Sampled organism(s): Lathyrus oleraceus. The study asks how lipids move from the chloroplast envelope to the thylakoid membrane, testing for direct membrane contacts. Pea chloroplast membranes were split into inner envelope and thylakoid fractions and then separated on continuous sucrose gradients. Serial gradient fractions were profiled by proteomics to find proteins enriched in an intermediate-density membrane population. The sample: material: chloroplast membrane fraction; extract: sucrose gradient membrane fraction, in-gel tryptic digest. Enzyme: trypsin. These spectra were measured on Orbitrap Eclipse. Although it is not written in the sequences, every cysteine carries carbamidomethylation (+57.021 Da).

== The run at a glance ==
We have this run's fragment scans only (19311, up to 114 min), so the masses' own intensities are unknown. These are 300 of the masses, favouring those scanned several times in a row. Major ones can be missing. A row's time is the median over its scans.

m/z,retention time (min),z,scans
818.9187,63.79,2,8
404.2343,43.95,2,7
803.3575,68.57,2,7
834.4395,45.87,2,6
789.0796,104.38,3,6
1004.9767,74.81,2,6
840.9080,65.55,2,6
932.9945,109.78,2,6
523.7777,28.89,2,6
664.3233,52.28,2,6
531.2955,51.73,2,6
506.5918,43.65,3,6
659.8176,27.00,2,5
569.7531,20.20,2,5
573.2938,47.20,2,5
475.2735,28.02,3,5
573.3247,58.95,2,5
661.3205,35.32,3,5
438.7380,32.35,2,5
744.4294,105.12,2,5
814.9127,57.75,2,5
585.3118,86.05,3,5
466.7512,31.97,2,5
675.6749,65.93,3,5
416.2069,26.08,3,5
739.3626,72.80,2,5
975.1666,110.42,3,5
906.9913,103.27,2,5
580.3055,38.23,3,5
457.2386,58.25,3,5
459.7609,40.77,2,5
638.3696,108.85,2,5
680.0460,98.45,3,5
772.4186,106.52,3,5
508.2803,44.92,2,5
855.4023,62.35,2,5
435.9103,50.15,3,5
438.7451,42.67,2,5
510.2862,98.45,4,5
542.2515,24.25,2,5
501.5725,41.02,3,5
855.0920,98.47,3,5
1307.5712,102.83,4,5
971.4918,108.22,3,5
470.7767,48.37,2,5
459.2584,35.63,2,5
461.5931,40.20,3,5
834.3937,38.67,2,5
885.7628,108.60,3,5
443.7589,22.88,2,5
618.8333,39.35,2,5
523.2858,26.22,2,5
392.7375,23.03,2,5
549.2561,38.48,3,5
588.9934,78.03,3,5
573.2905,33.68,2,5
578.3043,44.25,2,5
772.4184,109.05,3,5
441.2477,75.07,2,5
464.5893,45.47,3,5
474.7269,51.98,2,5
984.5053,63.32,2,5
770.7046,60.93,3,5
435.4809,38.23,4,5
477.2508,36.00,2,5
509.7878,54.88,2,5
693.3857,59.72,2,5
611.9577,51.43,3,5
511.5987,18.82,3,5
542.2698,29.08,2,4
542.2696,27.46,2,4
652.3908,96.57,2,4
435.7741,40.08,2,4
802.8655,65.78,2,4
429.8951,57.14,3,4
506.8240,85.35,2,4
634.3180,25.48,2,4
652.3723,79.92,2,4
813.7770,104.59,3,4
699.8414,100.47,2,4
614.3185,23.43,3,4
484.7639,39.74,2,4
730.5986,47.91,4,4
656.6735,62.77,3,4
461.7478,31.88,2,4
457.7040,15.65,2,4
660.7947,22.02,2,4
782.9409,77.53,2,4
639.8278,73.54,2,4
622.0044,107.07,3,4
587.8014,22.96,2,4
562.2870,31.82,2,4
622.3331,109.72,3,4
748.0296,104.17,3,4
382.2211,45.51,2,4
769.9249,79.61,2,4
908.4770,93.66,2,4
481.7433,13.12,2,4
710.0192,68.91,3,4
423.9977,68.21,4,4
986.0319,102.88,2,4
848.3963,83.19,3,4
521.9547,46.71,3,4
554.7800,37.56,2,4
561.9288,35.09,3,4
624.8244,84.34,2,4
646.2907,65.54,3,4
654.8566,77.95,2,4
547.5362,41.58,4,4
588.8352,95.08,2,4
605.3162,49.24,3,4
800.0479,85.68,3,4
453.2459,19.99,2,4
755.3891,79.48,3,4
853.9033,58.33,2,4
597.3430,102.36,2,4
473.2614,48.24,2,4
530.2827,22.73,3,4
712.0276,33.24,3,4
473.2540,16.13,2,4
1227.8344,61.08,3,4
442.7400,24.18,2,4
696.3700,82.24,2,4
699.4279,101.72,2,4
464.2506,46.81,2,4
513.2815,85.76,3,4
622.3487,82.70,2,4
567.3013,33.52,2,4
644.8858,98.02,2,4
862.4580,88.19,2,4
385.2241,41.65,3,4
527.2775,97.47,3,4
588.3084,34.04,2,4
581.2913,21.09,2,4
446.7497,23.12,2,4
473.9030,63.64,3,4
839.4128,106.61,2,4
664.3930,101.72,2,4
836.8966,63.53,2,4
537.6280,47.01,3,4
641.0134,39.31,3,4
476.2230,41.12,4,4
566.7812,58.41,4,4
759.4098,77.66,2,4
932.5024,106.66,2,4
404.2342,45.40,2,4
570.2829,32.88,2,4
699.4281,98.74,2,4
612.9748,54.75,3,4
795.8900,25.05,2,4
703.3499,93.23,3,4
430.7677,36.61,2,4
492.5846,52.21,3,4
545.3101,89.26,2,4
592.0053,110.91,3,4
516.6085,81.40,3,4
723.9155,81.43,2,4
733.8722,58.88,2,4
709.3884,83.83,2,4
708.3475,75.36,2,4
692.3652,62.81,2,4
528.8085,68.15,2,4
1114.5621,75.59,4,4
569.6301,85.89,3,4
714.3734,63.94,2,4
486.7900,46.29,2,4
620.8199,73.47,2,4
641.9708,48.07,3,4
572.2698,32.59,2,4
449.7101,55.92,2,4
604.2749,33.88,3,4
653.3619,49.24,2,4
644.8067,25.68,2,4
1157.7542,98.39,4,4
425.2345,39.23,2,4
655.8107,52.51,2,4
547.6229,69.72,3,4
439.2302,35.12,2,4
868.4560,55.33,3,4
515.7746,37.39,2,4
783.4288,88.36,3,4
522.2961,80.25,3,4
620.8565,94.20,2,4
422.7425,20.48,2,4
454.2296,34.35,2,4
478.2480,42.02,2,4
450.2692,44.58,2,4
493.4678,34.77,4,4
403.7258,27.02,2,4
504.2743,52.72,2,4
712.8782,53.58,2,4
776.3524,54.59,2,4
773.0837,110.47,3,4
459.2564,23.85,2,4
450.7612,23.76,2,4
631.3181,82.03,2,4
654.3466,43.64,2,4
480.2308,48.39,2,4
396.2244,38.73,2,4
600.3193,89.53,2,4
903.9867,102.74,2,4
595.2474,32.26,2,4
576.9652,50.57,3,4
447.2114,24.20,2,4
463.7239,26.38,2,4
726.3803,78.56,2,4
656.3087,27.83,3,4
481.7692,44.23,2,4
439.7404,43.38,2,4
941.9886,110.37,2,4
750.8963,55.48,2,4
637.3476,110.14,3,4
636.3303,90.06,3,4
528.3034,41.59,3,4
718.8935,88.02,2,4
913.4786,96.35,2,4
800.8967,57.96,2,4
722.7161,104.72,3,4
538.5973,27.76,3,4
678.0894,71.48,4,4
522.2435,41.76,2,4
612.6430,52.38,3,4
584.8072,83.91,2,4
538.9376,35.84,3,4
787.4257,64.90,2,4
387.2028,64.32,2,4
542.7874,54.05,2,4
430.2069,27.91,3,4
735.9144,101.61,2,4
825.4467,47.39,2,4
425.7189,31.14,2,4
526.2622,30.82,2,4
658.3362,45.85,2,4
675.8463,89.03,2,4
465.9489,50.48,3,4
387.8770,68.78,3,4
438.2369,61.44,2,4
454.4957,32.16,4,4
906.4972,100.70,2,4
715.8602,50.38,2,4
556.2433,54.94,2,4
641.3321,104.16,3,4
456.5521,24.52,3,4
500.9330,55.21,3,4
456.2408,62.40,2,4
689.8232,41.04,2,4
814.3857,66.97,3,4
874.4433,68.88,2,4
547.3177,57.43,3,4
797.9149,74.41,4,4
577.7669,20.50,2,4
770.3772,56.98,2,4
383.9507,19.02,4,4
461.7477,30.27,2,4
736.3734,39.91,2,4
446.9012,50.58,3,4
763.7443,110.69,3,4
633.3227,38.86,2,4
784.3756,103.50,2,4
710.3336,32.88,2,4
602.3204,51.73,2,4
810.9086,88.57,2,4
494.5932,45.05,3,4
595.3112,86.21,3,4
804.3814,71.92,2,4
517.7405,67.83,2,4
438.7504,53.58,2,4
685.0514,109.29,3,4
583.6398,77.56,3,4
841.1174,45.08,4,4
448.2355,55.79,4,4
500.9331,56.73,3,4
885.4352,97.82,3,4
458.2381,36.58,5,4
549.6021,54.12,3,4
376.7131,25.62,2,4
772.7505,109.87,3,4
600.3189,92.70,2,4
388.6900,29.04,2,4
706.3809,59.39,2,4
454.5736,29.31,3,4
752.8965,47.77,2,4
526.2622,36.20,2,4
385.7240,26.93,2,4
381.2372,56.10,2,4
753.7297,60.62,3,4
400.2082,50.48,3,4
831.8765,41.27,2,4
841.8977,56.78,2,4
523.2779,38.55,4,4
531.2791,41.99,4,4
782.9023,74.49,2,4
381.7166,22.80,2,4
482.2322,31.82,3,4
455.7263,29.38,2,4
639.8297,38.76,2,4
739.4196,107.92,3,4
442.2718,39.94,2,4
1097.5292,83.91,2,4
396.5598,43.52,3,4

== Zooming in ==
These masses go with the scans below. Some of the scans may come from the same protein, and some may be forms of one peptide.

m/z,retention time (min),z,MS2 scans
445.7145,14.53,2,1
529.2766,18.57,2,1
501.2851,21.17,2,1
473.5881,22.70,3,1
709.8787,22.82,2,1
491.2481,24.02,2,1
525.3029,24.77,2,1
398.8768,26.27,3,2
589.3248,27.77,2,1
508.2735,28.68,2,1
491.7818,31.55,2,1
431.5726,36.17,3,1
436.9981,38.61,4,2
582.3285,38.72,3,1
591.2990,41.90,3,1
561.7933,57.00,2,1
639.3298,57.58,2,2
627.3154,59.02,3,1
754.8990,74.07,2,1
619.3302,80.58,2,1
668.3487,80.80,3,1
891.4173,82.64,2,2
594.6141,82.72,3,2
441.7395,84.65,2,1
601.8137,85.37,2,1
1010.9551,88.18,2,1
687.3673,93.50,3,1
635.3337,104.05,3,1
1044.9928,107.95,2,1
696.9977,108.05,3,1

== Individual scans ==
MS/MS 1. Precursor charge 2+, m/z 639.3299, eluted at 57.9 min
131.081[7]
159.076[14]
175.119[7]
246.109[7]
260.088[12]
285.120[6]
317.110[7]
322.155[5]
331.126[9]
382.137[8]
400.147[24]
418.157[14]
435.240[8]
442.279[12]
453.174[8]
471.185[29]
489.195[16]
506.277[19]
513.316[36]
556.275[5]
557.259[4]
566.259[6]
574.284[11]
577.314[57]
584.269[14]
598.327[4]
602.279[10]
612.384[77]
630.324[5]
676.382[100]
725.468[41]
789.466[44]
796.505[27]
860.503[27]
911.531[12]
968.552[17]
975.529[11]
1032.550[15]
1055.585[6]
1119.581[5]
Peak labels: 175.119 y1, 322.155 y2, 435.240 y3, 506.277 y4, 577.314 y5, 676.382 y6, 789.466 y7, 860.503 y8, 975.529 y9, 1032.550 y10, 1119.581 y11, 159.076 b2, 246.109 b3, 418.157 b5, 489.195 b6, 602.279 b7, 442.279 y4-CH4SO, 513.316 y5-CH4SO, 612.384 y6-CH4SO, 725.468 y7-CH4SO, 796.505 y8-CH4SO, 911.531 y9-CH4SO, 968.552 y10-CH4SO, 1055.585 y11-CH4SO, 285.120 b4-H2O, 400.147 b5-H2O, 471.185 b6-H2O, 584.269 b7-H2O, 131.081 a2, 574.284 a7, 630.324 precursor-H2O^2, 260.088 int(SGD), 317.110 int(GSGD), 331.126 int(SGDA)
Candidate: TGSGDAIVAAIM(ox)R
Conf.: 0.99
Source protein: Fructokinase-like 1 (KIW84_076637, A0A9D5A3R4)

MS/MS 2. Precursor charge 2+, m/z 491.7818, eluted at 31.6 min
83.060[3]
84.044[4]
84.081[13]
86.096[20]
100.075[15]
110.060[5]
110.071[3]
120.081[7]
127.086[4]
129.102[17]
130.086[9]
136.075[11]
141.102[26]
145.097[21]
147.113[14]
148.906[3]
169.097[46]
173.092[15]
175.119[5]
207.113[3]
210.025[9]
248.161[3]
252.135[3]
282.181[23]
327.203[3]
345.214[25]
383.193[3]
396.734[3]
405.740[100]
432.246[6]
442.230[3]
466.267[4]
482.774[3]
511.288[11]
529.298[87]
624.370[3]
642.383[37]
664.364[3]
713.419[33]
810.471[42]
Peak labels: 147.113 y1, 248.161 y2, 345.214 y3, 432.246 y4, 529.298 y5, 642.383 y6, 713.419 y7, 810.471 y8, 405.740 y8^2, 173.092 b2, 129.102 y1-H2O, 130.086 y1-NH3, 327.203 y3-H2O, 511.288 y5-H2O, 624.370 y6-H2O, 396.734 y8-H2O^2, 252.135 b3-H2O, 145.097 a2, 482.774 precursor-H2O^2, 141.102 int(PA-CO), 169.097 int(PA), 282.181 int(PAL), 383.193 int(PSPT), 466.267 int(PALPS), 84.081 imm(K-NH3), 86.096 imm(L/I)
Candidate: ATPALPSPTK
Conf.: 0.99
Source protein: Biotin carboxyl carrier protein of acetyl-CoA carboxylase (KIW84_011725, A0A9D5BFR9)

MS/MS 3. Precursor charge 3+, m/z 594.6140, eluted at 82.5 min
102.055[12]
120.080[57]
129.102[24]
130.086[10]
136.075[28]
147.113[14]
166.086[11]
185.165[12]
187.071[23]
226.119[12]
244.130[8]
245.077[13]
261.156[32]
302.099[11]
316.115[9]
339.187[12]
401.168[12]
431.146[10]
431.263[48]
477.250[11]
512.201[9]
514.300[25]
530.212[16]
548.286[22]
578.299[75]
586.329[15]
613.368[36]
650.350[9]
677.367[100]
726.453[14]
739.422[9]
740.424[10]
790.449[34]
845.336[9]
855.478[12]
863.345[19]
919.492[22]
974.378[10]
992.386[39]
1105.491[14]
Peak labels: 147.113 y1, 261.156 y2, 431.263 y4, 578.299 y5, 677.367 y6, 339.187 y6^2, 790.449 y7, 919.492 y8, 401.168 b4, 530.212 b5, 863.345 b8, 992.386 b9, 130.086 y1-NH3, 244.130 y2-NH3, 514.300 y5-CH4SO, 613.368 y6-CH4SO, 726.453 y7-CH4SO, 512.201 b5-H2O, 845.336 b8-H2O, 974.378 b9-H2O, 129.102 a2, 187.071 int(GE), 245.077 int(ED), 302.099 int(GED), 316.115 int(GEE), 102.055 imm(E), 120.080 imm(F)
Candidate: VGEDEFGEEIVM(ox)GLNK
Conf.: 0.99
Source protein: Fructokinase-like 1 (KIW84_076637, A0A9D5A3R4)

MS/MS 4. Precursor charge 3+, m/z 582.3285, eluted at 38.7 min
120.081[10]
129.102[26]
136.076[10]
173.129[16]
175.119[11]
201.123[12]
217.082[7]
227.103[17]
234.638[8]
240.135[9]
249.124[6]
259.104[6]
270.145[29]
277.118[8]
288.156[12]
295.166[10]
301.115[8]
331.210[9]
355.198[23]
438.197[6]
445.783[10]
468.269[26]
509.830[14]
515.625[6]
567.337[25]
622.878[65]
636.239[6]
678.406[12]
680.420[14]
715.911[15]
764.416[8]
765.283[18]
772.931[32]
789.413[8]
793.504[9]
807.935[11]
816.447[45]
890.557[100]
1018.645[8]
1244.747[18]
Peak labels: 175.119 y1, 331.210 y3, 468.269 y4, 234.638 y4^2, 567.337 y5, 680.420 y6, 793.504 y7, 890.557 y8, 445.783 y8^2, 1018.645 y9, 509.830 y9^2, 1244.747 y11, 622.878 y11^2, 715.911 y13^2, 772.931 y14^2, 515.625 y14^3, 816.447 y15^2, 201.123 b2, 764.416 y14-NH3^2, 807.935 y15-NH3^2, 173.129 a2, 227.103 int(EP), 259.104 int(SNG), 301.115 int(NGE), 355.198 int(PEK)
Candidate: LSNGEPEKPLIVHVGR
Conf.: 0.99
Source protein: Sulfoquinovosyl transferase sqd2 (KIW84_076735, A0A9D4VZ11)

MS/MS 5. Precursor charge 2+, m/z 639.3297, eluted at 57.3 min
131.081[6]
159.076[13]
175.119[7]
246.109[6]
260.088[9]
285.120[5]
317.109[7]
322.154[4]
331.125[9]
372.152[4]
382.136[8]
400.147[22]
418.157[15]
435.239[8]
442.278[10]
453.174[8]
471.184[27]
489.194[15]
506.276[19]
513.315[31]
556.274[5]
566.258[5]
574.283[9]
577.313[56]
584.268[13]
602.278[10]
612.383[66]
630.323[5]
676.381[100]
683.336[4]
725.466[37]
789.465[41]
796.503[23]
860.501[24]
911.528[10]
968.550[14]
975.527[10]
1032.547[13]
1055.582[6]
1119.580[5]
The same precursor as scan 1. Recurring here: that scan's y4, y5, y6, y7, y8, y9, y10 and y11.
Peak labels: 175.119 y1, 322.154 y2, 435.239 y3, 506.276 y4, 577.313 y5, 676.381 y6, 789.465 y7, 860.501 y8, 975.527 y9, 1032.547 y10, 1119.580 y11, 159.076 b2, 246.109 b3, 418.157 b5, 489.194 b6, 602.278 b7, 442.278 y4-CH4SO, 513.315 y5-CH4SO, 612.383 y6-CH4SO, 725.466 y7-CH4SO, 796.503 y8-CH4SO, 911.528 y9-CH4SO, 968.550 y10-CH4SO, 1055.582 y11-CH4SO, 285.120 b4-H2O, 400.147 b5-H2O, 471.184 b6-H2O, 584.268 b7-H2O, 683.336 b8-H2O, 131.081 a2, 574.283 a7, 630.323 precursor-H2O^2, 260.088 int(SGD), 317.109 int(GSGD), 331.125 int(SGDA)
Candidate: TGSGDAIVAAIM(ox)R
Conf.: 0.99
Source protein: Fructokinase-like 1 (KIW84_076637, A0A9D5A3R4)

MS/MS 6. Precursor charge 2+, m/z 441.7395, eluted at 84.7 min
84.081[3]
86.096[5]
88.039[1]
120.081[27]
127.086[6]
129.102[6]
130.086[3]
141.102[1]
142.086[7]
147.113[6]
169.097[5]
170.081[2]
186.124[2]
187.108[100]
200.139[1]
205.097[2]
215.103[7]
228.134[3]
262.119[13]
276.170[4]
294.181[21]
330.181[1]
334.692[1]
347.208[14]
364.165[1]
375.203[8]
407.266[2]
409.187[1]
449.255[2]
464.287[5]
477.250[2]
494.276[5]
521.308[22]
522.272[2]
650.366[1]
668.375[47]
Peak labels: nothing assigned
Candidate: unassigned

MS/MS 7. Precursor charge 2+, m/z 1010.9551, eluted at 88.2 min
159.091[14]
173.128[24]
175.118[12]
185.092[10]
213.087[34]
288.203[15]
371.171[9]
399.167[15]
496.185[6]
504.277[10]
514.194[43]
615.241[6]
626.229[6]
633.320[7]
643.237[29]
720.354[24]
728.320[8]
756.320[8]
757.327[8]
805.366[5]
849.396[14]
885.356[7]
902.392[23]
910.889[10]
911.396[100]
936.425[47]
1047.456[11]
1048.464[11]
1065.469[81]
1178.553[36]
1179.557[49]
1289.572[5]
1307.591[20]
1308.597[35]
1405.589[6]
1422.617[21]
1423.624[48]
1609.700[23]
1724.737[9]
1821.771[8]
Peak labels: 175.118 y1, 288.203 y2, 504.277 y4, 633.320 y5, 720.354 y6, 849.396 y7, 936.425 y8, 1065.469 y9, 1178.553 y10, 1307.591 y11, 1422.617 y12, 910.889 y15^2, 1047.456 y9-H2O, 1289.572 y11-H2O, 1405.589 y12-NH3, 173.128 a2, 185.092 int(PD-CO), 213.087 int(PD), 399.167 int(PDW), 514.194 int(PDWD), 643.237 int(PDWDE), 756.320 int(PDWDEI), 159.091 imm(W), 1048.464 y9-H2O M+1, 1179.557 y10 M+1
Candidate: SLPDWDEIESESESEIR
Conf.: 0.99
Source protein: Transmembrane protein (KIW84_074103, A0A9D4ZY69)

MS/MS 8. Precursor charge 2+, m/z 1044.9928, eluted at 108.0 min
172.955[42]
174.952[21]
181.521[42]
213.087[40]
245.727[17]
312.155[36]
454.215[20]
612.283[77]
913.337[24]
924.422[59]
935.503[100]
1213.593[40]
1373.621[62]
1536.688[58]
Peak labels: 454.215 y3, 612.283 y5, 935.503 y8, 1213.593 y10, 1373.621 y11, 1536.688 y12, 924.422 y15^2, 213.087 int(PD), 312.155 int(PDV)
Candidate: GLAPDVYCYDPLISAFCK
Conf.: 0.90
Source protein: a variant or close relative of Uncharacterized protein (KIW84_063868, A0A9D4WB09)

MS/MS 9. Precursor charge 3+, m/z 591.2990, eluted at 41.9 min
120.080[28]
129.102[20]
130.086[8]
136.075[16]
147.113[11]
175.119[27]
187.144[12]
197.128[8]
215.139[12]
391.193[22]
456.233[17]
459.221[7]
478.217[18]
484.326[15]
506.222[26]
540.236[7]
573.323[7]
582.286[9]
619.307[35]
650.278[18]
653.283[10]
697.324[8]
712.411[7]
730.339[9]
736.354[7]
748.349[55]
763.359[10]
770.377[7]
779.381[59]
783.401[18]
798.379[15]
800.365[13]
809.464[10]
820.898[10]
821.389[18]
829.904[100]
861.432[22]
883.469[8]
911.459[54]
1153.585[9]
Peak labels: 175.119 y1, 391.193 y3, 506.222 y4, 619.307 y5, 748.349 y6, 861.432 y7, 779.381 y13^2, 829.904 y14^2, 215.139 b2, 783.401 b7, 911.459 b8, 456.233 b8^2, 1153.585 b10, 730.339 y6-H2O, 770.377 y13-H2O^2, 820.898 y14-H2O^2, 821.389 y14-NH3^2, 197.128 b2-H2O, 187.144 a2, 883.469 a8
Candidate: ITGRPEEQIELDTDR
Conf.: 0.99
Source protein: ATP-dependent Clp protease proteolytic subunit (KIW84_033205, A0A9D5AZM9)

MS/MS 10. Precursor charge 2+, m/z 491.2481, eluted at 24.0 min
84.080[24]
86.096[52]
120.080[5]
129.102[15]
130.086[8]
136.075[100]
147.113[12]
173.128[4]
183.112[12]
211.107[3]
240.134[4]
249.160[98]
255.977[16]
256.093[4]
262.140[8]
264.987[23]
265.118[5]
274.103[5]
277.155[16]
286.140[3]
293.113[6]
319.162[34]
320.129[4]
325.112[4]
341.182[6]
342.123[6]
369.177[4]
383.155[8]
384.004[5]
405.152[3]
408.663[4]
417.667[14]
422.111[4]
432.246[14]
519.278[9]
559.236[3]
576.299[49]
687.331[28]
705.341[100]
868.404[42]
Peak labels: 147.113 y1, 262.140 y2, 319.162 y3, 432.246 y4, 519.278 y5, 576.299 y6, 705.341 y7, 868.404 y8, 277.155 b2, 129.102 y1-H2O, 130.086 y1-NH3, 687.331 y7-H2O, 249.160 a2, 256.093 int(EGS-H2O), 265.118 int(YE-CO), 274.103 int(EGS), 286.140 int(IGD), 293.113 int(YE), 84.080 imm(K-NH3), 86.096 imm(L/I), 136.075 imm(Y)
Candidate: LYEGSIGDK
Conf.: 0.99
Source protein: Protein kinase domain-containing protein (KIW84_060781, A0A9D4W3U7)

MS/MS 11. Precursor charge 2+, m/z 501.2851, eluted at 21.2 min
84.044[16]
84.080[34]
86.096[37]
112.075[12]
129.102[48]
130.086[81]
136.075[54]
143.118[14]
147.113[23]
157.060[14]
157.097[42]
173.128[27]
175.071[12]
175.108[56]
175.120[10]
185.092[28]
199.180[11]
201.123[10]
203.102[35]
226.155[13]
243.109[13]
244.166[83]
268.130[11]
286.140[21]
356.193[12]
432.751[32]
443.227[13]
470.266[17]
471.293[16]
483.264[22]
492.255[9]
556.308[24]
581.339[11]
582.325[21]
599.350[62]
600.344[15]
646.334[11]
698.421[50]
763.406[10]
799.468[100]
Peak labels: 147.113 y1, 244.166 y2, 471.293 y4, 599.350 y5, 698.421 y6, 799.468 y7, 203.102 b2, 129.102 y1-H2O, 130.086 y1-NH3, 226.155 y2-H2O, 582.325 y5-NH3, 185.092 b2-H2O, 286.140 b3-H2O, 175.108 a2, 173.128 int(TV-CO), 201.123 int(TV), 243.109 int(QN), 356.193 int(QNL), 443.227 int(TVQN), 84.044 imm(Q-NH3), 84.080 imm(K-NH3), 86.096 imm(L/I)
Candidate: TTTVQNLPK
Conf.: 0.99
Source protein: Photosystem II core complex proteins psbY, chloroplastic (KIW84_052809, A0A9D4WNL0)

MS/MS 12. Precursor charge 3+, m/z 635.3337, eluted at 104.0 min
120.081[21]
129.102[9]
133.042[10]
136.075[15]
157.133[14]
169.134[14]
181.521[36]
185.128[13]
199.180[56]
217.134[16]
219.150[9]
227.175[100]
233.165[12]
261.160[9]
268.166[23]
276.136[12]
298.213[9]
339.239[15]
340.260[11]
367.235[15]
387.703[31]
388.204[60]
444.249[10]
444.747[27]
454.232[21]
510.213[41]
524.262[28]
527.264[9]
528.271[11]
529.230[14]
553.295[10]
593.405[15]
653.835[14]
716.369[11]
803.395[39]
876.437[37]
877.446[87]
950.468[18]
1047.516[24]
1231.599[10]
Peak labels: 454.232 y4, 553.295 y5, 716.369 y6, 803.395 y7, 950.468 y8, 1047.516 y9, 524.262 y9^2, 1231.599 y11, 185.128 b2, 298.213 b3, 129.102 y1-H2O, 157.133 a2, 120.081 imm(F), 136.075 imm(Y)
Candidate: IALFVEPSPFSYVSGYK
Conf.: 0.99
Source protein: Sulfoquinovosyl transferase sqd2 (KIW84_076735, A0A9D4VZ11)

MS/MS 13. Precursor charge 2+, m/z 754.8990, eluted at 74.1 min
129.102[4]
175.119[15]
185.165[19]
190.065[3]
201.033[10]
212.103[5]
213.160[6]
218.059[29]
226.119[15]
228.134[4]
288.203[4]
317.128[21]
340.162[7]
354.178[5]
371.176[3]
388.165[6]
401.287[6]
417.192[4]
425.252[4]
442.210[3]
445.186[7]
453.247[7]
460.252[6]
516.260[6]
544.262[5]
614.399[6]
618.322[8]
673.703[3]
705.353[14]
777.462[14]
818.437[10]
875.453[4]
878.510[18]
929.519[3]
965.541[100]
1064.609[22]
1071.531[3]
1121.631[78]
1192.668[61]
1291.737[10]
Peak labels: 175.119 y1, 288.203 y2, 401.287 y3, 614.399 y5, 777.462 y6, 878.510 y7, 965.541 y8, 1064.609 y9, 1121.631 y10, 1192.668 y11, 1291.737 y12, 218.059 b2, 317.128 b3, 388.165 b4, 445.186 b5, 190.065 a2, 417.192 a5, 185.165 int(VL-CO), 213.160 int(VL), 228.134 int(VAG)
Candidate: GCVAGVSTYNVLLR
Conf.: 0.99
Source protein: Uncharacterized protein (KIW84_063868, A0A9D4WB09)

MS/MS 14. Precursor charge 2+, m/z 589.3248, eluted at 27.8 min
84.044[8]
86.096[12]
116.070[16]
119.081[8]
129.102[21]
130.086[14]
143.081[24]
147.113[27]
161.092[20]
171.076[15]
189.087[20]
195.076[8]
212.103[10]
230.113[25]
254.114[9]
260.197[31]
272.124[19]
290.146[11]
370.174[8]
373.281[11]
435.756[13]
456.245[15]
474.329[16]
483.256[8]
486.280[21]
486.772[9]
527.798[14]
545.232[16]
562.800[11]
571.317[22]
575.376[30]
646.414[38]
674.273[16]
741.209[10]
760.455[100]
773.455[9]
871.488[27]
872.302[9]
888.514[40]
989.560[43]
Peak labels: 147.113 y1, 260.197 y2, 373.281 y3, 474.329 y4, 575.376 y5, 646.414 y6, 760.455 y7, 888.514 y8, 989.560 y9, 189.087 b2, 129.102 y1-H2O, 130.086 y1-NH3, 871.488 y8-NH3, 435.756 y8-H2O^2, 486.280 y9-H2O^2, 486.772 y9-NH3^2, 171.076 b2-H2O, 272.124 b3-H2O, 161.092 a2, 212.103 int(TQ-H2O), 230.113 int(TQ), 84.044 imm(Q-NH3), 86.096 imm(L/I)
Candidate: STTQNATTILK
Conf.: 0.99
Source protein: Uncharacterized protein (KIW84_075070, A0A9D4ZZE5)

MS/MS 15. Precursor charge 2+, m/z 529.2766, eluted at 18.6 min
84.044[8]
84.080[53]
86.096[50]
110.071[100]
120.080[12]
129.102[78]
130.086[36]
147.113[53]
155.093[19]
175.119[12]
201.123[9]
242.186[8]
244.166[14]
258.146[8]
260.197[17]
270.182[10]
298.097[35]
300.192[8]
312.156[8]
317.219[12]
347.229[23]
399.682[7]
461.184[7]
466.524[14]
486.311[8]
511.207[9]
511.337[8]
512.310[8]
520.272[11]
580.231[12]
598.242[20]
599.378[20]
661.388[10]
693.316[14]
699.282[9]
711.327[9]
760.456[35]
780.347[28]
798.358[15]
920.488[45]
Peak labels: 147.113 y1, 260.197 y2, 347.229 y3, 661.388 y6, 760.456 y7, 920.488 y8, 298.097 b2, 511.207 b4, 598.242 b5, 711.327 b6, 798.358 b7, 399.682 b7^2, 129.102 y1-H2O, 130.086 y1-NH3, 242.186 y2-H2O, 580.231 b5-H2O, 693.316 b6-H2O, 780.347 b7-H2O, 520.272 precursor-H2O^2, 201.123 int(SI), 461.184 int(CVNS), 84.080 imm(K-NH3), 86.096 imm(L/I), 110.071 imm(H)
Candidate: HCVNSISLK
Conf.: 0.99
Source protein: Peptide-methionine (R)-S-oxide reductase (KIW84_072686, A0A9D4VLN2)

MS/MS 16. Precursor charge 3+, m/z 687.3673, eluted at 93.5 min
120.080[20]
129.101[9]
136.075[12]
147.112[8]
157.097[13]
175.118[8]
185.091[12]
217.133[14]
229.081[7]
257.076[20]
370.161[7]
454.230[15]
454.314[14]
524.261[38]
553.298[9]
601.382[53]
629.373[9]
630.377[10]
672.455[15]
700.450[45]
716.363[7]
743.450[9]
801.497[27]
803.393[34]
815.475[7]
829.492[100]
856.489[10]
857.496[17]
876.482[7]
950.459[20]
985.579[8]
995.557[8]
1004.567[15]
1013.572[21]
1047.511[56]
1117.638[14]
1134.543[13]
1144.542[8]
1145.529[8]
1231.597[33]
Relative to scan 12, this peptide measures about 156.10 Da heavier. Shared peaks include that scan's y4, y5, y6, y7, y8, y9, y9^2 and y11. Moved by the same mass: that scan's b3 to 454.314 (b4 here).
Peak labels: 147.112 y1, 454.230 y4, 553.298 y5, 716.363 y6, 803.393 y7, 950.459 y8, 1047.511 y9, 524.261 y9^2, 1134.543 y10, 1231.597 y11, 454.314 b4, 601.382 b5, 700.450 b6, 829.492 b7, 1013.572 b9, 129.101 y1-H2O, 995.557 b9-H2O, 672.455 a6, 801.497 a7, 985.579 a9, 157.097 int(PS-CO), 185.091 int(PS), 120.080 imm(F), 136.075 imm(Y)
Candidate: RIALFVEPSPFSYVSGYK
Conf.: 0.99
Source protein: Sulfoquinovosyl transferase sqd2 (KIW84_076735, A0A9D4VZ11)

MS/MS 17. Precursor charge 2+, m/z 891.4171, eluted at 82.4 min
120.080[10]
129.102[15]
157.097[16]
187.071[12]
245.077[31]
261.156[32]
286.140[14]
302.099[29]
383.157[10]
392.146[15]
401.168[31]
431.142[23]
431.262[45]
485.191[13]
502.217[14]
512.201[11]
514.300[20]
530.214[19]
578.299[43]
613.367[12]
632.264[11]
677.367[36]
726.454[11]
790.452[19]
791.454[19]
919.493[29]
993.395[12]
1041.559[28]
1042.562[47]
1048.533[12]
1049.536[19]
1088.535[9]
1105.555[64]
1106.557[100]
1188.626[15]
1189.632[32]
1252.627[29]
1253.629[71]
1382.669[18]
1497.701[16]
The same neutral mass as scan 3, in a different charge state and at about the same time. Shared peaks include scan 3's b4, b5, y2, y4, y5, y6, y7 and y8.
Peak labels: 261.156 y2, 431.262 y4, 578.299 y5, 677.367 y6, 790.452 y7, 919.493 y8, 1048.533 y9, 1105.555 y10, 1252.627 y11, 157.097 b2, 286.140 b3, 401.168 b4, 530.214 b5, 514.300 y5-CH4SO, 613.367 y6-CH4SO, 726.454 y7-CH4SO, 1041.559 y10-CH4SO, 1088.535 y10-NH3, 1188.626 y11-CH4SO, 383.157 b4-H2O, 512.201 b5-H2O, 129.102 a2, 502.217 a5, 187.071 int(GE), 245.077 int(ED), 302.099 int(GED), 392.146 int(DEF), 431.142 int(GEDE), 120.080 imm(F), 791.454 y7 M+1
Candidate: VGEDEFGEEIVM(ox)GLNK
Conf.: 0.99
Source protein: Fructokinase-like 1 (KIW84_076637, A0A9D5A3R4)

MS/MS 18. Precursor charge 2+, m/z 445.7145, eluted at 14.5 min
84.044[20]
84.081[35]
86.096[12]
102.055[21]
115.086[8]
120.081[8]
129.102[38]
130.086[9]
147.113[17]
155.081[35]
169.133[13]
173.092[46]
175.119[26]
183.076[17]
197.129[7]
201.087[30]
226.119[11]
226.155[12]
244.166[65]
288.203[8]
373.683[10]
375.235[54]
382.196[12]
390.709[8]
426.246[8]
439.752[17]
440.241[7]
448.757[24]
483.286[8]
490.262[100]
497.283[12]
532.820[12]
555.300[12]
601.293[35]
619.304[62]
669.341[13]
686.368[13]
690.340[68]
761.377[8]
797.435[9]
Peak labels: 175.119 y1, 288.203 y2, 375.235 y3, 490.262 y4, 619.304 y5, 690.340 y6, 761.377 y7, 201.087 b2, 601.293 y5-H2O, 183.076 b2-H2O, 102.055 a1, 173.092 a2, 84.044 imm(E-H2O), 86.096 imm(L/I)
Candidate: EAAEDSLR
Conf.: 0.99
Source protein: Fructokinase-like 1 (KIW84_076637, A0A9D5A3R4)

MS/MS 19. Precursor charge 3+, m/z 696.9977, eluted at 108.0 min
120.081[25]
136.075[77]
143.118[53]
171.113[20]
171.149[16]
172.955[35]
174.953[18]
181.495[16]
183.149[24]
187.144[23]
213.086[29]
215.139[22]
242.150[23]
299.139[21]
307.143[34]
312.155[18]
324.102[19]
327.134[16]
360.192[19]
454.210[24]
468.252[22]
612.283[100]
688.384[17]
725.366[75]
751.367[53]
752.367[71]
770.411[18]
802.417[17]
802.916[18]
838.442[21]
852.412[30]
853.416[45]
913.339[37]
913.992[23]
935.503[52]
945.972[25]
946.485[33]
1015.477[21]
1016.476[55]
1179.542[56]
Same neutral mass as scan 8, in a different charge state and at about the same time. Recurring here: scan 8's y3, y5 and y8.
Peak labels: 307.143 y2, 454.210 y3, 612.283 y5, 725.366 y6, 838.442 y7, 935.503 y8, 468.252 y8^2, 1016.476 y17^2, 171.113 b2, 242.150 b3, 143.118 a2, 213.086 int(PD), 312.155 int(PDV), 324.102 int(YC), 120.081 imm(F), 136.075 imm(Y)
Candidate: GLAPDVYCYDPLISAFCK
Conf.: 0.99
Source protein: a variant or close relative of Uncharacterized protein (KIW84_063868, A0A9D4WB09)

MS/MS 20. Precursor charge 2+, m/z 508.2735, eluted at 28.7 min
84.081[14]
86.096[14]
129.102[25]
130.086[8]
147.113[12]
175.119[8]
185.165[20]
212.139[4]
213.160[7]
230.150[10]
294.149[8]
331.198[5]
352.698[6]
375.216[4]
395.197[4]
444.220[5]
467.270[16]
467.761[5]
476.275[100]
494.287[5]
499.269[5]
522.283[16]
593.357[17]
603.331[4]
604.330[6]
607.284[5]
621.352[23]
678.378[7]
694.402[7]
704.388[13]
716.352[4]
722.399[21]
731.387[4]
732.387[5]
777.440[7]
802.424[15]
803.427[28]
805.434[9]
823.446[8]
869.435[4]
Peak labels: 147.113 y1, 294.149 y2, 395.197 y3, 375.216 b3, 522.283 b4, 621.352 b5, 722.399 b6, 869.435 b7, 129.102 y1-H2O, 130.086 y1-NH3, 230.150 y2-CH4SO, 331.198 y3-CH4SO, 604.330 b5-NH3, 704.388 b6-H2O, 352.698 b6-H2O^2, 805.434 b7-CH4SO, 494.287 a4, 593.357 a5, 694.402 a6, 476.275 precursor-CH4SO^2, 499.269 precursor-H2O^2, 84.081 imm(K-NH3)
Candidate: RFAFVTM(ox)K
Conf.: 0.99
Source protein: Small ribosomal subunit protein cS22 (KIW84_055717, A0A9D4WWD3)

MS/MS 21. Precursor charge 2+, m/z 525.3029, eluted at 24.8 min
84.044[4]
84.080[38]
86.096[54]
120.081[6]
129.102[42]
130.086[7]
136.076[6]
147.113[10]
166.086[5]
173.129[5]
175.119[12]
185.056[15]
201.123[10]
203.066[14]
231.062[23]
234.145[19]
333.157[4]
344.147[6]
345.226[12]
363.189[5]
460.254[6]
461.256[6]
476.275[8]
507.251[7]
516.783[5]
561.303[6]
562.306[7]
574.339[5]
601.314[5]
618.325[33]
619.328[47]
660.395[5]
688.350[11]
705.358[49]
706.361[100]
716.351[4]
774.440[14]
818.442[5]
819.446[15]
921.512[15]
Peak labels: 147.113 y1, 234.145 y2, 363.189 y3, 476.275 y4, 660.395 y6, 774.440 y7, 921.512 y8, 461.256 b4, 574.339 b5, 129.102 y1-H2O, 130.086 y1-NH3, 333.157 int(FNA), 84.044 imm(E-H2O), 84.080 imm(K-NH3), 86.096 imm(L/I), 120.081 imm(F)
Candidate: KFNAIIESK
Conf.: 0.99
Source protein: Protein kinase domain-containing protein (KIW84_060781, A0A9D4W3U7)
Likely co-fragmented peptide: DDLSGTDVAR (2+), giving 175.119 y1, 231.062 b2, 344.147 b3, 345.226 y3, 460.254 y4, 561.303 y5, 618.325 y6, 705.358 y7, 818.442 y8

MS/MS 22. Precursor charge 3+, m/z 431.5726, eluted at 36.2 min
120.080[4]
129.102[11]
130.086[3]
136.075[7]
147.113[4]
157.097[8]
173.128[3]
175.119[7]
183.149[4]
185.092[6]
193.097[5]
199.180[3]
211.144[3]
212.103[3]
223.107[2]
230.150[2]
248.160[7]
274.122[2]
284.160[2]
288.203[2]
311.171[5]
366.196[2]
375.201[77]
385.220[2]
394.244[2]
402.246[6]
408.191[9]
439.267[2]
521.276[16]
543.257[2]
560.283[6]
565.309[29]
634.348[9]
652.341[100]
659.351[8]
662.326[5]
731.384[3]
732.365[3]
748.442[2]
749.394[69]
Peak labels: 147.113 y1, 248.160 y2, 408.191 y3, 521.276 y4, 560.283 b5, 659.351 b6, 129.102 y1-H2O, 130.086 y1-NH3, 230.150 y2-H2O, 543.257 b5-NH3, 193.097 a2, 136.075 imm(Y)
Candidate: GYKPNVILCTK
Conf.: 0.99
Source protein: Uncharacterized protein (KIW84_063868, A0A9D4WB09)
Likely co-fragmented peptide: IPSYNLR (2+), giving 175.119 y1, 211.144 b2, 288.203 y2, 402.246 y3, 565.309 y4, 652.341 y5, 749.394 y6

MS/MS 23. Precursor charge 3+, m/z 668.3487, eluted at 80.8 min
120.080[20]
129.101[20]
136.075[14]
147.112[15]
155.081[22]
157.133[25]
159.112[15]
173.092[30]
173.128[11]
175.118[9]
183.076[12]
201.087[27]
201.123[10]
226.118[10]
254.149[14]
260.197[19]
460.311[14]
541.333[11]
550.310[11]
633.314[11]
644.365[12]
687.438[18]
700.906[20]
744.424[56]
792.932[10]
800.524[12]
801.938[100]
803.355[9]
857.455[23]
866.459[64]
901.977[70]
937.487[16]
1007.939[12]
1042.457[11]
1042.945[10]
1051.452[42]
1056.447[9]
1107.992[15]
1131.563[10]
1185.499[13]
Peak labels: 147.112 y1, 260.197 y2, 460.311 y4, 687.438 y6, 800.524 y7, 644.365 y11^2, 700.906 y12^2, 744.424 y13^2, 801.938 y14^2, 866.459 y15^2, 901.977 y16^2, 937.487 y17^2, 201.087 b2, 129.101 y1-H2O, 792.932 y14-H2O^2, 857.455 y15-H2O^2, 183.076 b2-H2O, 1056.447 b10-H2O, 1185.499 b11-H2O, 173.092 a2, 173.128 int(SL-CO), 201.123 int(SL)
Candidate: EAAEDSLRSDELNLSILK
Conf.: 0.99
Source protein: Fructokinase-like 1 (KIW84_076637, A0A9D5A3R4)

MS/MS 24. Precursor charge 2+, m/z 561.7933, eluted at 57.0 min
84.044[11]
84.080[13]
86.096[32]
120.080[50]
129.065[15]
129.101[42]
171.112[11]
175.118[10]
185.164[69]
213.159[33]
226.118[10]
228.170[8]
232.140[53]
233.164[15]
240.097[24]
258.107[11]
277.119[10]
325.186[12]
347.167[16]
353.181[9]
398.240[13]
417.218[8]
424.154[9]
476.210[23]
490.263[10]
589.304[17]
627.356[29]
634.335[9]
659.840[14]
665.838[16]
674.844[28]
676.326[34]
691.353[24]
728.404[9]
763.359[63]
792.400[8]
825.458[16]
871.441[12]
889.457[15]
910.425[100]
Peak labels: 175.118 y1, 232.140 y2, 347.167 y3, 476.210 y4, 676.326 y6, 763.359 y7, 910.425 y8, 213.159 b2, 185.164 a2, 84.044 imm(E-H2O), 86.096 imm(L/I), 120.080 imm(F)
Candidate: VLFSSIEN(deam)GR
Conf.: 0.99
Source protein: Peroxisome assembly protein 22 (KIW84_057376, A0A9D4X341)

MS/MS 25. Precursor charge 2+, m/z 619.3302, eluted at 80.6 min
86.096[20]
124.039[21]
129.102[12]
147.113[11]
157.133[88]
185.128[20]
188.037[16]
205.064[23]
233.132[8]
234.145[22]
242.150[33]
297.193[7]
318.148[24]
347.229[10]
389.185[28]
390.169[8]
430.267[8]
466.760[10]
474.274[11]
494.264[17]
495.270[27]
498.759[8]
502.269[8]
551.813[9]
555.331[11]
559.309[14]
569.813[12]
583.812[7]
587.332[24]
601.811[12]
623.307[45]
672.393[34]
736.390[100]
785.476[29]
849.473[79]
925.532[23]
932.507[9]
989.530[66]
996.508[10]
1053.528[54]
Peak labels: 147.113 y1, 234.145 y2, 347.229 y3, 494.264 y4, 623.307 y5, 736.390 y6, 849.473 y7, 996.508 y8, 498.759 y8^2, 1053.528 y9, 583.812 y10^2, 185.128 b2, 242.150 b3, 389.185 b4, 502.269 b5, 129.102 y1-H2O, 430.267 y4-CH4SO, 559.309 y5-CH4SO, 672.393 y6-CH4SO, 785.476 y7-CH4SO, 932.507 y8-CH4SO, 466.760 y8-CH4SO^2, 989.530 y9-CH4SO, 551.813 y10-CH4SO^2, 157.133 a2, 474.274 a5, 587.332 precursor-CH4SO^2, 205.064 int(GM(ox)), 318.148 int(LGM(ox)), 390.169 int(LEM(ox)), 86.096 imm(L/I)
Candidate: ALGM(ox)ILEM(ox)LSK
Conf.: 0.99
Source protein: Uncharacterized protein (KIW84_063868, A0A9D4WB09)

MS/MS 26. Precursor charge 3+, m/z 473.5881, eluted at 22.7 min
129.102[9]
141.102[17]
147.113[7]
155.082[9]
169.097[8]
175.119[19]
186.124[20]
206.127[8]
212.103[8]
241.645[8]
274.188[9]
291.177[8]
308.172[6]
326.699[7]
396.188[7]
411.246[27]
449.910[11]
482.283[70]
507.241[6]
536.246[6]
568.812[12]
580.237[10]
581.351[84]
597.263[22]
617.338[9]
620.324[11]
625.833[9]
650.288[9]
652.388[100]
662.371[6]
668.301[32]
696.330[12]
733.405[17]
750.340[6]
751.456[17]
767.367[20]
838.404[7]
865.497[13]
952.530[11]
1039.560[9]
Peak labels: 175.119 y1, 274.188 y2, 411.246 y3, 206.127 y3^2, 482.283 y4, 241.645 y4^2, 581.351 y5, 291.177 y5^2, 652.388 y6, 326.699 y6^2, 751.456 y7, 865.497 y8, 952.530 y9, 1039.560 y10, 568.812 y11^2, 625.833 y13^2, 449.910 y14^3, 169.097 b2, 668.301 b8, 767.367 b9, 838.404 b10, 536.246 b7-H2O, 650.288 b8-H2O, 750.340 b9-NH3, 141.102 a2, 155.082 int(PG), 212.103 int(PGG), 308.172 int(VAH), 396.188 int(PGGPS)
Candidate: APGGPSSNVAVAHVR
Conf.: 0.99
Source protein: Fructokinase-like 1 (KIW84_076637, A0A9D5A3R4)

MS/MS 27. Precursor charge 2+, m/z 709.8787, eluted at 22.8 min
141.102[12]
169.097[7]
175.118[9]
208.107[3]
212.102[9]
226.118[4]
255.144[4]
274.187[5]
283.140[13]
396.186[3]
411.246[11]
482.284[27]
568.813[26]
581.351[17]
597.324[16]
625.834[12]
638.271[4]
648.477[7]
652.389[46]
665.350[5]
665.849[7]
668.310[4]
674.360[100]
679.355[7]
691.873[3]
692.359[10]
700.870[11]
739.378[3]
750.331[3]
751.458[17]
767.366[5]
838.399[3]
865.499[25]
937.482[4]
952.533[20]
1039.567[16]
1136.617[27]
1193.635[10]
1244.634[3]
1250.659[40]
The same neutral mass as scan 26, at another charge and at about the same time. Recurring here: scan 26's y5, y6, y7, y8, y9, y10, y11^2 and y13^2.
Peak labels: 175.118 y1, 274.187 y2, 411.246 y3, 482.284 y4, 581.351 y5, 652.389 y6, 751.458 y7, 865.499 y8, 952.533 y9, 1039.567 y10, 1136.617 y11, 568.813 y11^2, 1193.635 y12, 597.324 y12^2, 1250.659 y13, 625.834 y13^2, 674.360 y14^2, 169.097 b2, 226.118 b3, 283.140 b4, 767.366 b9, 838.399 b10, 937.482 b11, 1244.634 b14, 665.350 y14-H2O^2, 665.849 y14-NH3^2, 208.107 b3-H2O, 141.102 a2, 255.144 a4, 739.378 a9, 700.870 precursor-H2O^2, 212.102 int(PGG), 396.186 int(PGGPS)
Candidate: APGGPSSNVAVAHVR
Conf.: 0.99
Source protein: Fructokinase-like 1 (KIW84_076637, A0A9D5A3R4)

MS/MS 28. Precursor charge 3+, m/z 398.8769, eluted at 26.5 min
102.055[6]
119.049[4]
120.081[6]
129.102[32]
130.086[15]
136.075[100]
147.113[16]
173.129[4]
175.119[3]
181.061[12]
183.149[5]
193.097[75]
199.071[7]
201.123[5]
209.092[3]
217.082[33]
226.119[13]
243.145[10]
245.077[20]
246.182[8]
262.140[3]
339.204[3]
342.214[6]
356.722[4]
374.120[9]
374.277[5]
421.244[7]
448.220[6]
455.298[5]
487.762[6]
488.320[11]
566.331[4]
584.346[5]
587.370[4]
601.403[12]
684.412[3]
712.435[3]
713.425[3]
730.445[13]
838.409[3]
Peak labels: 147.113 y1, 262.140 y2, 448.220 y3, 838.409 y6, 129.102 y1-H2O, 130.086 y1-NH3, 339.204 b3-H2O, 102.055 imm(E), 120.081 imm(F)
Candidate: KVEFDKWDK
Conf.: 0.90
Source protein: Uncharacterized protein (KIW84_040119, A0A9D4X670)
Likely co-fragmented peptide: GYDEELNKVK (3+), giving 246.182 y2, 374.277 y3, 488.320 y4, 601.403 y5, 730.445 y6

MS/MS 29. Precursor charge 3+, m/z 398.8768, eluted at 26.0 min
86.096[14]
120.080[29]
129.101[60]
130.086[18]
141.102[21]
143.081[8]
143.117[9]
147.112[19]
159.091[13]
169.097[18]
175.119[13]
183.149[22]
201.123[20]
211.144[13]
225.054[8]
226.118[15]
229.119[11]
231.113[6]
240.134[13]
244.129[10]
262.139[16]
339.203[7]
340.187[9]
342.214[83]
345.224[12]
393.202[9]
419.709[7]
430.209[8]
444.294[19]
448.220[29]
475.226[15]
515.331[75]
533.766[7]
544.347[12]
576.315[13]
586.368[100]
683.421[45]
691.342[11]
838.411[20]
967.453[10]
The same precursor as scan 28 and at about the same time. Shared peaks include scan 28's y1, y2, y3 and y6.
Peak labels: 147.112 y1, 262.139 y2, 448.220 y3, 576.315 y4, 691.342 y5, 838.411 y6, 419.709 y6^2, 967.453 y7, 533.766 y8^2, 129.101 y1-H2O, 130.086 y1-NH3, 244.129 y2-H2O, 430.209 y3-H2O, 475.226 y7-H2O^2, 211.144 b2-NH3, 339.203 b3-H2O, 340.187 b3-NH3, 393.202 precursor-NH3^3, 120.080 imm(F), 159.091 imm(W)
Candidate: KVEFDKWDK
Conf.: 0.99
Source protein: Uncharacterized protein (KIW84_040119, A0A9D4X670)
Likely co-fragmented peptide: IPAAVVAR (2+), giving 175.119 y1, 345.224 y3, 444.294 y4, 515.331 y5, 586.368 y6, 683.421 y7

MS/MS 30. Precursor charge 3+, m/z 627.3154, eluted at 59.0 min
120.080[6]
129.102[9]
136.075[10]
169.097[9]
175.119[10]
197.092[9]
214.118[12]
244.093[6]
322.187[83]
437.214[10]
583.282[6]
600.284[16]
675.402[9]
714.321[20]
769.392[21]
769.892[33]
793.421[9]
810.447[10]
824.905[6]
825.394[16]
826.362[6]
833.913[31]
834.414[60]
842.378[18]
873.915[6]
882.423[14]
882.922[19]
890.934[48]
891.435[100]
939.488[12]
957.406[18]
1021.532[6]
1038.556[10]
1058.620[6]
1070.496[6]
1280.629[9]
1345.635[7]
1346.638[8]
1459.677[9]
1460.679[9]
Peak labels: 175.119 y1, 322.187 y2, 437.214 y3, 714.321 y5, 842.378 y6, 957.406 y7, 1070.496 y8, 1280.629 y10, 769.392 y12^2, 833.913 y13^2, 890.934 y14^2, 214.118 b2, 810.447 b7, 1038.556 b9, 824.905 y13-H2O^2, 825.394 y13-NH3^2, 882.423 y14-NH3^2, 197.092 b2-NH3, 583.282 b5-NH3, 793.421 b7-NH3, 1021.532 b9-NH3, 244.093 int(NE), 120.080 imm(F), 136.075 imm(Y), 769.892 y12^2 M+1, 834.414 y13^2 M+1, 882.922 y14-NH3^2 M+1, 891.435 y14^2 M+1
Candidate: VNETRPILDQNYDFR
Conf.: 0.99
Source protein: Uncharacterized protein (KIW84_063868, A0A9D4WB09)

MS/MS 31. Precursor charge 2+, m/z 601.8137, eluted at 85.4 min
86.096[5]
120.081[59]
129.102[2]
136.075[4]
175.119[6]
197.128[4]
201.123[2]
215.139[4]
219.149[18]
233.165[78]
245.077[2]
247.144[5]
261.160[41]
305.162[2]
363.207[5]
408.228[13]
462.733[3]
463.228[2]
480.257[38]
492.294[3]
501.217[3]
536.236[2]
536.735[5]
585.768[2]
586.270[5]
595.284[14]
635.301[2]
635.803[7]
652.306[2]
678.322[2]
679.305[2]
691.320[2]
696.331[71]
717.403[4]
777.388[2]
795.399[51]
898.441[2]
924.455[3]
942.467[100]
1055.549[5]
Peak labels: 175.119 y1, 480.257 y4, 595.284 y5, 696.331 y6, 795.399 y7, 942.467 y8, 1055.549 y9, 261.160 b2, 408.228 b3, 305.162 y2-NH3, 463.228 y4-NH3, 678.322 y6-H2O, 679.305 y6-NH3, 777.388 y7-H2O, 924.455 y8-H2O, 462.733 y8-H2O^2, 233.165 a2, 201.123 int(VT), 219.149 int(FV-CO), 247.144 int(FV), 86.096 imm(L/I), 120.081 imm(F)
Candidate: FLFVTDGTFR
Conf.: 0.99
Source protein: Fructokinase-like 1 (KIW84_076637, A0A9D5A3R4)

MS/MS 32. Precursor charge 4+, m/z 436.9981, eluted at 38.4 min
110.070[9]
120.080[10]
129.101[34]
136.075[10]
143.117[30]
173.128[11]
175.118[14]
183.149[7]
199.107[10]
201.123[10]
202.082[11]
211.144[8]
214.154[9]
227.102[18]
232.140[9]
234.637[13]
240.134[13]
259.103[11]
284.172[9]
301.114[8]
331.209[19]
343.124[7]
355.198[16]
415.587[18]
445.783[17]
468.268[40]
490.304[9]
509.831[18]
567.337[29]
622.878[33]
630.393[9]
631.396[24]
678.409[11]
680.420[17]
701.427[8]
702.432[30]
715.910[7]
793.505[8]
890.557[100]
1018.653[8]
Same neutral mass as scan 4, at another charge and at about the same time. Recurring here: scan 4's y6, y7, y8, y8^2, y9, y9^2, y11^2 and y13^2.
Peak labels: 175.118 y1, 232.140 y2, 331.209 y3, 468.268 y4, 234.637 y4^2, 567.337 y5, 284.172 y5^2, 680.420 y6, 793.505 y7, 890.557 y8, 445.783 y8^2, 1018.653 y9, 509.831 y9^2, 622.878 y11^2, 415.587 y11^3, 715.910 y13^2, 201.123 b2, 173.128 a2, 183.149 int(PL-CO), 199.107 int(EP-CO), 202.082 int(SN), 211.144 int(PL), 227.102 int(EP), 259.103 int(SNG), 301.114 int(NGE), 355.198 int(PEK), 110.070 imm(H)
Candidate: LSNGEPEKPLIVHVGR
Conf.: 0.99
Source protein: Sulfoquinovosyl transferase sqd2 (KIW84_076735, A0A9D4VZ11)

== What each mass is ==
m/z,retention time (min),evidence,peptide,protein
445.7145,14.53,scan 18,EAAEDSLR,Fructokinase-like 1 (A0A9D5A3R4)
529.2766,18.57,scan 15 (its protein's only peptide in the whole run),HCVNSISLK,Peptide-methionine (R)-S-oxide reductase (A0A9D4VLN2) (rests on one peptide)
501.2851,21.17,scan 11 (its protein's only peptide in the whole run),TTTVQNLPK,"Photosystem II core complex proteins psbY, chloroplastic (A0A9D4WNL0) (rests on one peptide)"
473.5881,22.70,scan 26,APGGPSSNVAVAHVR,Fructokinase-like 1 (A0A9D5A3R4)
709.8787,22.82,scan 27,APGGPSSNVAVAHVR,Fructokinase-like 1 (A0A9D5A3R4)
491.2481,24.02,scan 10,LYEGSIGDK,Protein kinase domain-containing protein (A0A9D4W3U7)
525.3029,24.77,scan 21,KFNAIIESK,Protein kinase domain-containing protein (A0A9D4W3U7)
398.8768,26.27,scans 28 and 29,KVEFDKWDK,Uncharacterized protein (A0A9D4X670)
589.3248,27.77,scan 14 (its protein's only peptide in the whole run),STTQNATTILK,Uncharacterized protein (A0A9D4ZZE5) (rests on one peptide)
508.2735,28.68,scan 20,RFAFVTM(ox)K,Small ribosomal subunit protein cS22 (A0A9D4WWD3)
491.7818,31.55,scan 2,ATPALPSPTK,Biotin carboxyl carrier protein of acetyl-CoA carboxylase (A0A9D5BFR9)
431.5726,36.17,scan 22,GYKPNVILCTK,Uncharacterized protein (A0A9D4WB09)
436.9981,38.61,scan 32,LSNGEPEKPLIVHVGR,Sulfoquinovosyl transferase sqd2 (A0A9D4VZ11)
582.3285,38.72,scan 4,LSNGEPEKPLIVHVGR,Sulfoquinovosyl transferase sqd2 (A0A9D4VZ11)
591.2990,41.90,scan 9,ITGRPEEQIELDTDR,ATP-dependent Clp protease proteolytic subunit (A0A9D5AZM9)
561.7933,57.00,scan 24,VLFSSIEN(deam)GR,Peroxisome assembly protein 22 (A0A9D4X341)
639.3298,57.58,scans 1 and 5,TGSGDAIVAAIM(ox)R,Fructokinase-like 1 (A0A9D5A3R4)
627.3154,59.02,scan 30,VNETRPILDQNYDFR,Uncharacterized protein (A0A9D4WB09)
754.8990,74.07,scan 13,GCVAGVSTYNVLLR,Uncharacterized protein (A0A9D4WB09)
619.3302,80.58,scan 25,ALGM(ox)ILEM(ox)LSK,Uncharacterized protein (A0A9D4WB09)
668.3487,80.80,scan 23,EAAEDSLRSDELNLSILK,Fructokinase-like 1 (A0A9D5A3R4)
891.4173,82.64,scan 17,VGEDEFGEEIVM(ox)GLNK,Fructokinase-like 1 (A0A9D5A3R4)
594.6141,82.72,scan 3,VGEDEFGEEIVM(ox)GLNK,Fructokinase-like 1 (A0A9D5A3R4)
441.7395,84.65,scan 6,no label,-
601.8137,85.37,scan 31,FLFVTDGTFR,Fructokinase-like 1 (A0A9D5A3R4)
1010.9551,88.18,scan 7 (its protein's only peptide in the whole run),SLPDWDEIESESESEIR,Transmembrane protein (A0A9D4ZY69) (rests on one peptide)
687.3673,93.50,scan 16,RIALFVEPSPFSYVSGYK,Sulfoquinovosyl transferase sqd2 (A0A9D4VZ11)
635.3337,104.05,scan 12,IALFVEPSPFSYVSGYK,Sulfoquinovosyl transferase sqd2 (A0A9D4VZ11)
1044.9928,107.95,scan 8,GLAPDVYCYDPLISAFCK,a variant or close relative of Uncharacterized protein (A0A9D4WB09)
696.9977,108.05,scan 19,GLAPDVYCYDPLISAFCK,a variant or close relative of Uncharacterized protein (A0A9D4WB09)

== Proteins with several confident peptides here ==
- Scans 1, 3, 5, 17, 18, 23, 26, 27 and 31: 6 peptides of Fructokinase-like 1 (KIW84_076637, A0A9D5A3R4). These scans cover residues 139-153, 164-179, 216-233, 357-366 and 394-406 of its 464 residues.
- Scans 4, 12, 16 and 32: 3 peptides of Sulfoquinovosyl transferase sqd2 (KIW84_076735, A0A9D4VZ11). These scans cover residues 117-134 and 313-328 of its 540 residues.
- Scans 8, 13, 19, 22, 25 and 30: 5 peptides of Uncharacterized protein (KIW84_063868, A0A9D4WB09) or of its close relatives.
- Scans 10 and 21: 2 peptides of Protein kinase domain-containing protein (KIW84_060781, A0A9D4W3U7). These scans cover residues 129-137 and 586-594 of its 631 residues.